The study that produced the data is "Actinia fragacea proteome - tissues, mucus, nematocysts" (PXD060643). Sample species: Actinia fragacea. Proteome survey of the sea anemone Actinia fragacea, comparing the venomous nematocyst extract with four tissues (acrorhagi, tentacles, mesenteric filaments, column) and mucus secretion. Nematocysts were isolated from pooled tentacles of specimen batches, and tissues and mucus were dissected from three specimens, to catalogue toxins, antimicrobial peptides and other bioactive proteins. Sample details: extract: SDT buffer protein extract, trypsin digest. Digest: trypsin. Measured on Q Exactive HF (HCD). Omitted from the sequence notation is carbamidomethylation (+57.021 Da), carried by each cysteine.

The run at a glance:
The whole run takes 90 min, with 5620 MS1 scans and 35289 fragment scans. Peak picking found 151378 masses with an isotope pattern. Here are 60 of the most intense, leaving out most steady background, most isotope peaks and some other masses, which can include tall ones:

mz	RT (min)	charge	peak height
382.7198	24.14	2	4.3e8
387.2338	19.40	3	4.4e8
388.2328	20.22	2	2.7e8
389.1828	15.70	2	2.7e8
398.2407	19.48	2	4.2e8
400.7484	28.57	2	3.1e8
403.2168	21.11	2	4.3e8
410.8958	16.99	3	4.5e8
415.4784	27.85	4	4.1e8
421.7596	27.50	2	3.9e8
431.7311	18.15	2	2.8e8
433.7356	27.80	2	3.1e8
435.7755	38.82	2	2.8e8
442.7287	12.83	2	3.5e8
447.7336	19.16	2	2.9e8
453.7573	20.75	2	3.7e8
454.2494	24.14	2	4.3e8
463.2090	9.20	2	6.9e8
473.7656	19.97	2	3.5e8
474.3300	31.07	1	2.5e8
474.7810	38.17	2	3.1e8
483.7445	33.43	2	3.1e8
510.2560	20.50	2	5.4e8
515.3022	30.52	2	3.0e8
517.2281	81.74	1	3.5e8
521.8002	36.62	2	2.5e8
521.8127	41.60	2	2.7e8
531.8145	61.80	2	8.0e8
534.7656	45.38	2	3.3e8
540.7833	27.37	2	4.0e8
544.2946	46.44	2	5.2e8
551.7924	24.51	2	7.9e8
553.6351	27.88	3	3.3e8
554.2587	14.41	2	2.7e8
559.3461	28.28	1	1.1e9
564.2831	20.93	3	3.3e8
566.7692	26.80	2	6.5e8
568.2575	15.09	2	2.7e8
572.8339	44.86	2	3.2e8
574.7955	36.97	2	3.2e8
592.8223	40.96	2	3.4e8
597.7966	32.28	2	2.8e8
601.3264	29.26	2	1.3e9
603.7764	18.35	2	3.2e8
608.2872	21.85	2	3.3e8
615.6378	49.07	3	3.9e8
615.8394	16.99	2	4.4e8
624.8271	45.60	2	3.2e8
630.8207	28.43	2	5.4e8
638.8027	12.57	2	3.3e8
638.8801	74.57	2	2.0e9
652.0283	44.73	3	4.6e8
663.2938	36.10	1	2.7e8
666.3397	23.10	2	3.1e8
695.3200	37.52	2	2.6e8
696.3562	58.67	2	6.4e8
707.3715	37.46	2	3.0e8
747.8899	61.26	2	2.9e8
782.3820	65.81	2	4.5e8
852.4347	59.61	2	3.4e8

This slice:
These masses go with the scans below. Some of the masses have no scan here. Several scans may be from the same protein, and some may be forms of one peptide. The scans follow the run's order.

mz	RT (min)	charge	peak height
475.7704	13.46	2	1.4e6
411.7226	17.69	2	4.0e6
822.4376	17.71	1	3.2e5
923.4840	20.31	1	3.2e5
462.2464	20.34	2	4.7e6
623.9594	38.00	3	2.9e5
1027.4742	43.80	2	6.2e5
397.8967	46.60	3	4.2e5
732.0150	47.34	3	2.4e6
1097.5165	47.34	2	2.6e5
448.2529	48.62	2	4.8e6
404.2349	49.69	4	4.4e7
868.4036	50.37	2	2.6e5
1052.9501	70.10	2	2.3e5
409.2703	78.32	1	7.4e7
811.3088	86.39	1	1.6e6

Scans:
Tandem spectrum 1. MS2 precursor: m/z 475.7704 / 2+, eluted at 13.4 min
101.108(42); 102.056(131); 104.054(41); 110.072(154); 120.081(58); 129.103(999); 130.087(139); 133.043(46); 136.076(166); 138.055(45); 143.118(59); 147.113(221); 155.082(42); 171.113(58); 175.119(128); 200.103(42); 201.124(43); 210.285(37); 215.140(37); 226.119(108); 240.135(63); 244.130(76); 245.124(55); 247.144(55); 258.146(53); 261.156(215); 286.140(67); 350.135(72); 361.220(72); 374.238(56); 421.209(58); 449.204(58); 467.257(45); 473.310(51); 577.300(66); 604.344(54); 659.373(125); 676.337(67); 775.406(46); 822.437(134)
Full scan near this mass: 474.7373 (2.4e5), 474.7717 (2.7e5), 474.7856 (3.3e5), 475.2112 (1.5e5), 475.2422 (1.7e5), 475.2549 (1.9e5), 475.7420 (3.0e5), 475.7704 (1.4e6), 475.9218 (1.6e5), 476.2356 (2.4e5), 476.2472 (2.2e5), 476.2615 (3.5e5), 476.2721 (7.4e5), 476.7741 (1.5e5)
Interpreted peaks:
101.11  a1
129.10  y1-18
130.09  y1-17
136.08  imm. Y
147.11  y1
244.13  y2-17
261.16  y2
286.14  int. ADV
350.14  int. YAD
374.24  y3
449.20  int. YADV
467.26  p-17^2+
473.31  y4
577.30  b5
659.37  y6
822.44  y7
Putative peptide: KYADVINK
Estimated confidence: 0.99
From: Coadhesin-like (LOC116295811, A0A6P8I3W4, Actinia tenebrosa)

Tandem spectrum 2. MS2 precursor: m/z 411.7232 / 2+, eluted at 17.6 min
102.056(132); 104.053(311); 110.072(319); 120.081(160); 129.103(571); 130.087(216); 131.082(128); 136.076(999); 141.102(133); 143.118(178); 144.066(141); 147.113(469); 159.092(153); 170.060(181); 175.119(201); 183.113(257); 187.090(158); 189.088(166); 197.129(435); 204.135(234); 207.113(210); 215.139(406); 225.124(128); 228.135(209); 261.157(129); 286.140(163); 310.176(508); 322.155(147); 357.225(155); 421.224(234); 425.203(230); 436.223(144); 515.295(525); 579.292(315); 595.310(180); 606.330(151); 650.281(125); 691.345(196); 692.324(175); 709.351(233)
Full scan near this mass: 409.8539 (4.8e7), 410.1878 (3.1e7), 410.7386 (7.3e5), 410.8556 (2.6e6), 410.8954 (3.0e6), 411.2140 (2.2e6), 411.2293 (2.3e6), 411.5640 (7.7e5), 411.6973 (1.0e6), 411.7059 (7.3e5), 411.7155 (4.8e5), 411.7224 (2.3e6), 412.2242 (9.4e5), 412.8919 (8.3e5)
Interpreted peaks:
129.10  y1-18
130.09  y1-17
136.08  imm. Y
147.11  y1
207.11  a2
261.16  y2
286.14  int. ADV
Putative peptide: YADVINK
Estimated confidence: 0.85
Not ruled out: other [0.15]
From: Coadhesin-like (LOC116295811, A0A6P8I3W4, Actinia tenebrosa)

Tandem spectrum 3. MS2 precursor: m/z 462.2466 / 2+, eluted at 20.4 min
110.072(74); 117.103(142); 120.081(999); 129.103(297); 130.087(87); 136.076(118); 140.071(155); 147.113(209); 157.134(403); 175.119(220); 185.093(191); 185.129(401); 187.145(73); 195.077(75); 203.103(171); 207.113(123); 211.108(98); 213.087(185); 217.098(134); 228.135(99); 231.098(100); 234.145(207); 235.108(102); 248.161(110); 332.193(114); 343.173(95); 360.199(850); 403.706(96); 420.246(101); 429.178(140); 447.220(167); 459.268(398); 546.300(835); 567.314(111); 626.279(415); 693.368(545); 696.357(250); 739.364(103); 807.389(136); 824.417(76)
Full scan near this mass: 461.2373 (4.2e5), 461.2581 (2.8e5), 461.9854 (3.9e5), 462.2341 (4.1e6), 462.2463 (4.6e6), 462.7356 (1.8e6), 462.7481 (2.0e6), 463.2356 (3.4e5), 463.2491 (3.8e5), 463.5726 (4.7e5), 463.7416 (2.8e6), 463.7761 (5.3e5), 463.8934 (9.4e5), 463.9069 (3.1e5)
Interpreted peaks:
120.08  imm. F
129.10  y1-18
130.09  y1-17
147.11  y1
211.11  b2-17
228.14  b2
234.15  y2
403.71  y7-18^2+
420.25  y4
567.31  y5
696.36  y6
807.39  y7-17
824.42  y7
Putative peptide: VQEFSVSK
Estimated confidence: 0.99
From: Coadhesin-like (LOC116295811, A0A6P8I3W4, Actinia tenebrosa)

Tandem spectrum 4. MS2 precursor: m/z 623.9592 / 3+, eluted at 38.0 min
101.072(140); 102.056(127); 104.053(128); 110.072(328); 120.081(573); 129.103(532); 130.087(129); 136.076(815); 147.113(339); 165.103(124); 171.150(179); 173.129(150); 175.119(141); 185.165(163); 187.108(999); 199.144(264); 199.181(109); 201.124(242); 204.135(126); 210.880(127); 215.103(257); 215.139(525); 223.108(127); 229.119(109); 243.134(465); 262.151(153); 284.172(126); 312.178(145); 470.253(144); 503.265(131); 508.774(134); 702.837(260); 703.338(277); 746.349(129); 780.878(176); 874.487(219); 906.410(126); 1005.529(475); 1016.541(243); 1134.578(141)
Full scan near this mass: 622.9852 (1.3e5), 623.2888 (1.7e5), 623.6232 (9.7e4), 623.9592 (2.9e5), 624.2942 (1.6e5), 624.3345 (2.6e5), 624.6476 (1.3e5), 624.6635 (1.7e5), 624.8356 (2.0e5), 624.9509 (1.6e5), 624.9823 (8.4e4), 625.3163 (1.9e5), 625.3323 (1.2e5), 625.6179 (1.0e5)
Interpreted peaks:
110.07  imm. H
129.10  y1-18
130.09  y1-17
136.08  imm. Y
147.11  y1
187.11  a2
215.10  b2
284.17  y2
470.25  y3
702.84  y12^2+
703.34  y12^2+ 13C
746.35  y13^2+
Putative peptide: DVYSPSNDGHVLDWHK via the M+1 peak
Estimated confidence: 0.90
From: Coadhesin-like (LOC116295811, A0A6P8I3W4, Actinia tenebrosa)

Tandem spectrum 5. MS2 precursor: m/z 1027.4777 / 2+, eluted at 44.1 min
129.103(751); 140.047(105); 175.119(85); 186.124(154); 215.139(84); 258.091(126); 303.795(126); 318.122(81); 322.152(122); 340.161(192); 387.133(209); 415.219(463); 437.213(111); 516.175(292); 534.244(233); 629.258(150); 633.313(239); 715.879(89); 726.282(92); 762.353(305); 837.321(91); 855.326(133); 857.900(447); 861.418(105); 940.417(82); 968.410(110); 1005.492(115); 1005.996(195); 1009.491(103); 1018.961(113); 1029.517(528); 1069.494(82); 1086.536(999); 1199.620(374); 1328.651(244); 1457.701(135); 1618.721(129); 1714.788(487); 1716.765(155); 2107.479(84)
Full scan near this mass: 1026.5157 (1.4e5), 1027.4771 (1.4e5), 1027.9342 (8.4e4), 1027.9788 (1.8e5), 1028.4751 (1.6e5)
Interpreted peaks:
175.12  y1
186.12  int. GK
258.09  int. PC
318.12  y2-17
322.15  b4-18
340.16  b4
387.13  int. PCE
437.21  b5
516.18  int. PCEE
534.24  y4
629.26  int. PCEEL
633.31  y5
726.28  b7
762.35  y6
837.32  b8-18
855.33  b8
857.90  y15^2+
861.42  y7
940.42  b18^2+
968.41  b9
1018.96  p-17^2+
1029.52  y9
1069.49  y10-17
1086.54  y10
1199.62  y11
1328.65  y12
1457.70  y13
1714.79  y15
Putative peptide: GN(-17.03)GKPCEELGPAVEVAQCR
Estimated confidence: 0.70
Not ruled out: other [0.30]
From: Coadhesin-like (LOC116295811, A0A6P8I3W4, Actinia tenebrosa), if the peptide is right

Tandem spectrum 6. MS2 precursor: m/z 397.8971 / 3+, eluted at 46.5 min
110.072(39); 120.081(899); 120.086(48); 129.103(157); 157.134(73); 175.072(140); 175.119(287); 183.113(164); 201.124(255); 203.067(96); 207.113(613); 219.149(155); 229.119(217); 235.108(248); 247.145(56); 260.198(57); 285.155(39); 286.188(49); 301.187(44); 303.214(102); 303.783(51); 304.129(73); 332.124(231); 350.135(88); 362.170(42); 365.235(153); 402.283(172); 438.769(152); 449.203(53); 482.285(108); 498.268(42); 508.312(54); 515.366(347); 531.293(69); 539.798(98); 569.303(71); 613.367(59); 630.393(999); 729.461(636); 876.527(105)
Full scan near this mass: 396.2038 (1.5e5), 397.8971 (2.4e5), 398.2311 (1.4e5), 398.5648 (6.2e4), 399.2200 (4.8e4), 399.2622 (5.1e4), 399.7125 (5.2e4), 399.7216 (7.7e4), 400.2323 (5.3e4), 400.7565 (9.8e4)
Interpreted peaks:
120.08  imm. F
175.07  int. DS-28
175.12  y1
201.12  a2
203.07  int. DS
207.11  int. SF-28
219.15  int. FV-28
229.12  b2
235.11  int. SF
247.15  int. FV
286.19  y2-17
303.21  y2
332.12  int. DSF-18
350.14  int. DSF
362.17  int. FVD
365.24  y6^2+
402.28  y3
438.77  y7^2+
449.20  int. DSFV
482.29  y8^2+
515.37  y4
539.80  y9^2+
613.37  y5-17
630.39  y5
729.46  y6
876.53  y7
Putative peptide: LDSFVDLVKR
Estimated confidence: 0.99
From: Coadhesin-like (LOC116295811, A0A6P8I3W4, Actinia tenebrosa)

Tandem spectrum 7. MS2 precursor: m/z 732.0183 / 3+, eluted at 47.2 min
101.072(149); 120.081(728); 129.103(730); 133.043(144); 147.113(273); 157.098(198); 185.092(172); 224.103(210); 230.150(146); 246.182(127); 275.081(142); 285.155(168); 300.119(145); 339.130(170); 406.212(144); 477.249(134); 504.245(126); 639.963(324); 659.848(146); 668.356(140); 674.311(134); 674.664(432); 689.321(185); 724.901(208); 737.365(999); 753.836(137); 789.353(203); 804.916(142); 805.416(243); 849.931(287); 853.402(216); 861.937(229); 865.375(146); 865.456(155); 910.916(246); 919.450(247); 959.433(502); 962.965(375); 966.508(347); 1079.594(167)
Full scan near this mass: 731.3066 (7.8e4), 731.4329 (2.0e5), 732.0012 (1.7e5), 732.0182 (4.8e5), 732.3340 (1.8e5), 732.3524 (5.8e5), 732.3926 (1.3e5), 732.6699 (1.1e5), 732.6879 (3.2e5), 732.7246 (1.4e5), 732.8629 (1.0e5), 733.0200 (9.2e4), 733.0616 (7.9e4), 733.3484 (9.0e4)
Interpreted peaks:
101.07  imm. Q
129.10  y1-18
133.04  imm. C(cam)
147.11  y1
246.18  y2
300.12  int. PSD
339.13  b4-18
406.21  y3
477.25  y4
659.85  y11-17^2+
668.36  y11^2+
674.66  y17^3+
724.90  y12^2+
737.37  y6
804.92  y13^2+
805.42  y13^2+ 13C
861.94  y14^2+
865.46  y7
919.45  y15^2+
962.97  y16^2+
966.51  y8
1079.59  y9
Putative peptide: DGPSDNCIQQLTKPYACVK
Estimated confidence: 0.99
From: Coadhesin-like (LOC116295811, A0A6P8I3W4, Actinia tenebrosa)

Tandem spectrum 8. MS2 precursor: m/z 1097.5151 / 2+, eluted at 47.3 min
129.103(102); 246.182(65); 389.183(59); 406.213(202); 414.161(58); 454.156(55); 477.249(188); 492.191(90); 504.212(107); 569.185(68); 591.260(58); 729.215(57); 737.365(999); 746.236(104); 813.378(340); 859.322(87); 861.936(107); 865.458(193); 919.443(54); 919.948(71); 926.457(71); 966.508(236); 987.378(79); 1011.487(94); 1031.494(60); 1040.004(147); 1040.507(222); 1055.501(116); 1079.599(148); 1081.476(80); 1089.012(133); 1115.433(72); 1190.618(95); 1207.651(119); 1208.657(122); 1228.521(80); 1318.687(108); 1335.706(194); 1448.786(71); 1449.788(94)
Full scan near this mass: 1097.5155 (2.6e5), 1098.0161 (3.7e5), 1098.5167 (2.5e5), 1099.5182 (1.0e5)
Same neutral mass as scan 7, at another charge and at about the same time. The peaks in common include scan 7's y3, y4, y6, y7, y8, y9, y14^2+ and y15^2+.
Interpreted peaks:
129.10  y1-18
246.18  y2
389.18  y3-17
406.21  y3
414.16  int. PSDN
454.16  b5-18
477.25  y4
492.19  int. PYAC
569.19  b6-17
591.26  int. PYACV
729.22  b7-17
737.37  y6
746.24  b7
859.32  b8
861.94  y14^2+
865.46  y7
919.44  y15^2+
919.95  y15^2+ 13C
966.51  y8
987.38  b9
1011.49  y17^2+
1031.49  y18-17^2+
1040.00  y18^2+
1040.51  y18^2+ 13C
1079.60  y9
1089.01  p-17^2+
1115.43  b10
1190.62  y10-17
1207.65  y10
1208.66  y10 13C
1228.52  b11
1318.69  y11-17
1335.71  y11
1448.79  y12
1449.79  y12 13C
Putative peptide: DGPSDNCIQQLTKPYACVK
Estimated confidence: 0.99
From: Coadhesin-like (LOC116295811, A0A6P8I3W4, Actinia tenebrosa)

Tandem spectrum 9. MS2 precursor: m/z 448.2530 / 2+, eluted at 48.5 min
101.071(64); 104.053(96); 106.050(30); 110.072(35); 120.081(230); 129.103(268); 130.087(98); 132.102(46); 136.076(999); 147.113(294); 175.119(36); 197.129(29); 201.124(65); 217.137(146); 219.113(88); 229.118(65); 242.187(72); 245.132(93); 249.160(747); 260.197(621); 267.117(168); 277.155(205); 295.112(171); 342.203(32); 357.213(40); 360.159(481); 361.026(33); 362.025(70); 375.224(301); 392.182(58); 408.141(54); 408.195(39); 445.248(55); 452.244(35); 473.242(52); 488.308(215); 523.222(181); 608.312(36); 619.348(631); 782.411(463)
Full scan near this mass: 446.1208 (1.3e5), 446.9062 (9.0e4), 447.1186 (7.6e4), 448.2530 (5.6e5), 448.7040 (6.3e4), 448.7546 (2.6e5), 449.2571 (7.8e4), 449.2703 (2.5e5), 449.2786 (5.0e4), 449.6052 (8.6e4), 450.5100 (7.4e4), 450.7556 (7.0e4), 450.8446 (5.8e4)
Interpreted peaks:
104.05  imm. M
129.10  y1-18
130.09  y1-17
136.08  imm. Y
147.11  y1
201.12  int. ID-28
217.14  int. ML-28
229.12  int. ID
242.19  y2-18
245.13  int. ML
249.16  a2
260.20  y2
277.16  b2
360.16  int. IDM
392.18  b3
473.24  int. IDML
523.22  b4
619.35  y5
Putative peptide: YIDMLLK
Estimated confidence: 0.90
From: guanylate cyclase (LOC116304706, A0A6P8ITT8, Actinia tenebrosa)

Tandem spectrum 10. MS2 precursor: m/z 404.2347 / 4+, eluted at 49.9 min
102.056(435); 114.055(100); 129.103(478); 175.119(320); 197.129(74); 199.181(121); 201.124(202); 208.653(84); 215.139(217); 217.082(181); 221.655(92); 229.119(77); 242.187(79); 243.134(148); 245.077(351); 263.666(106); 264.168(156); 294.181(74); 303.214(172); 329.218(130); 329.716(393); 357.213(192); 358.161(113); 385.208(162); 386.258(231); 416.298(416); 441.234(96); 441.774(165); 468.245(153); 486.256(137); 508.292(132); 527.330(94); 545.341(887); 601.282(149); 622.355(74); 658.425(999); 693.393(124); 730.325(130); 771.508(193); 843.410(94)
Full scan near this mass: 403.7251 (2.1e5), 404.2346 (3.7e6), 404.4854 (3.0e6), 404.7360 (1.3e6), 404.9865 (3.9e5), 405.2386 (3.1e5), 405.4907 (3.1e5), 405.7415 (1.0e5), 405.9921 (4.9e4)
Interpreted peaks:
102.06  imm. E
129.10  y1-18
264.17  y5-18^2+
329.72  y6^2+
386.26  y7^2+
441.77  y8-18^2+
527.33  y5-18
545.34  y5
658.43  y6
771.51  y7
Putative peptide: IQKSAGEEIIGVLEK
Estimated confidence: 0.60
Not ruled out: other [0.40]
From: guanylate cyclase (LOC116304706, A0A6P8ITT8, Actinia tenebrosa), if the peptide is right

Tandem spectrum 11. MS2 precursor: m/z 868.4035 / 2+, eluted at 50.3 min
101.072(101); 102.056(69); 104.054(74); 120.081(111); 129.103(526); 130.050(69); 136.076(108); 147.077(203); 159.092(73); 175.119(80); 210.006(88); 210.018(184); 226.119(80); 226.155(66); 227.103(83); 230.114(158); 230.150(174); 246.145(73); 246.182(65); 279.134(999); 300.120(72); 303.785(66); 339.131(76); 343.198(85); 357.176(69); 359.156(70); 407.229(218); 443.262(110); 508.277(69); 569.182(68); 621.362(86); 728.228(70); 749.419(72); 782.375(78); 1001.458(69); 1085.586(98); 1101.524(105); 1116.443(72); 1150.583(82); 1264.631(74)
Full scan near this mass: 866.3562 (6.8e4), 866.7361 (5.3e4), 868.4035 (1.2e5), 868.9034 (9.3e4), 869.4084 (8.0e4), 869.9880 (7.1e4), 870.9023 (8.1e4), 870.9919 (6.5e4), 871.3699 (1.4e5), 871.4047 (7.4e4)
Relative to scan 8, this peptide measures about 458.22 Da lighter. Shifted by that mass: that scan's y6 to 279.13 (y2 here), y7 to 407.23 (y3 here), y8 to 508.28 (y4 here), y9 to 621.36 (y5 here), y10 to 749.42 (y6 here).
Interpreted peaks:
101.07  imm. Q
136.08  imm. Y
279.13  y2
300.12  int. PSD
339.13  b4-18
343.20  int. QLT
407.23  y3
508.28  y4
569.18  b6-17
621.36  y5
728.23  b7-18
749.42  y6
782.38  y13^2+
1150.58  y9
1264.63  y10
Putative peptide: DGPSDNCIQQLTKPY
Estimated confidence: 0.99
From: Coadhesin-like (LOC116295811, A0A6P8I3W4, Actinia tenebrosa)

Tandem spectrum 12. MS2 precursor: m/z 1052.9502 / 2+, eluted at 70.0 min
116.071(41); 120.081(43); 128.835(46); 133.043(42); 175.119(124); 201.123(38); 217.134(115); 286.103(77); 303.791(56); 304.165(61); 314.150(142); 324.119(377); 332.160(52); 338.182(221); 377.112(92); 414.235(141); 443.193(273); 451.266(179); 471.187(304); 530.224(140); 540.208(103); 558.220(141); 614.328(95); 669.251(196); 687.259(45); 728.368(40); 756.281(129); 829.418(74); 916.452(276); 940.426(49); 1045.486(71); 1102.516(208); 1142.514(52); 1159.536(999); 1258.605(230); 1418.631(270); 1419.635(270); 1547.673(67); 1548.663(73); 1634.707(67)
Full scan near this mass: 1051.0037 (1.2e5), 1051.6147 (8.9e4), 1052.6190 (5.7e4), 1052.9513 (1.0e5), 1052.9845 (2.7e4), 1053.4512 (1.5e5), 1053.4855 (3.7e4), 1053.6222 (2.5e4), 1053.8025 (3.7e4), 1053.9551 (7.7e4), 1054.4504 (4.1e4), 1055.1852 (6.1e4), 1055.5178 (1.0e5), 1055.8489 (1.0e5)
Interpreted peaks:
120.08  imm. F
133.04  imm. C(cam)
175.12  y1
314.15  int. PFS-18
324.12  b3
332.16  int. PFS
338.18  y2
377.11  int. SEC
443.19  a4
451.27  y3
471.19  b4
530.22  a5
540.21  b5-18
558.22  b5
614.33  y4
669.25  b6-18
687.26  b6
728.37  y5
829.42  y6
916.45  y7
1045.49  y8
1102.52  y9
1142.51  y10-17
1159.54  y10
1258.61  y11
1418.63  y12
1419.64  y12 13C
1547.67  y13
1634.71  y14
Putative peptide: (-17.03)-QDPFSECVGGESTNYIYR
Estimated confidence: 0.99
From: Coadhesin-like (LOC116295811, A0A6P8I3W4, Actinia tenebrosa)

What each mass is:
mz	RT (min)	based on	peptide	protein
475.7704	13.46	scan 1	KYADVINK	Coadhesin-like (A0A6P8I3W4)
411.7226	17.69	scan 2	YADVINK	Coadhesin-like (A0A6P8I3W4)
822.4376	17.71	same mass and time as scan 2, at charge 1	YADVINK	Coadhesin-like (A0A6P8I3W4)
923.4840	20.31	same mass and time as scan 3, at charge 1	VQEFSVSK	Coadhesin-like (A0A6P8I3W4)
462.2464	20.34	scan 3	VQEFSVSK	Coadhesin-like (A0A6P8I3W4)
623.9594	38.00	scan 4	DVYSPSNDGHVLDWHK via the M+1 peak	Coadhesin-like (A0A6P8I3W4)
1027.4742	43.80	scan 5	GN(-17.03)GKPCEELGPAVEVAQCR (uncertain)	Coadhesin-like (A0A6P8I3W4), if the peptide is right
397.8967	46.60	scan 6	LDSFVDLVKR	Coadhesin-like (A0A6P8I3W4)
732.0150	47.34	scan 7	DGPSDNCIQQLTKPYACVK	Coadhesin-like (A0A6P8I3W4)
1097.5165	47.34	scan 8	DGPSDNCIQQLTKPYACVK	Coadhesin-like (A0A6P8I3W4)
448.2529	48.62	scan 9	YIDMLLK	guanylate cyclase (A0A6P8ITT8)
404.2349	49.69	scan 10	IQKSAGEEIIGVLEK (uncertain)	guanylate cyclase (A0A6P8ITT8), if the peptide is right
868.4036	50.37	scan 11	DGPSDNCIQQLTKPY	Coadhesin-like (A0A6P8I3W4)
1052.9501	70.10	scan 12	(-17.03)-QDPFSECVGGESTNYIYR	Coadhesin-like (A0A6P8I3W4)
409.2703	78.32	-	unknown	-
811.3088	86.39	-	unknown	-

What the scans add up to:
- Scans 1, 2, 3, 4, 6, 7, 8, 11 and 12: 8 peptides of Coadhesin-like (LOC116295811, A0A6P8I3W4, Actinia tenebrosa). These scans cover residues 57-72, 117-153, 259-266, 352-359 and 400-409 of its 422 residues. Scan 5 may belong here too.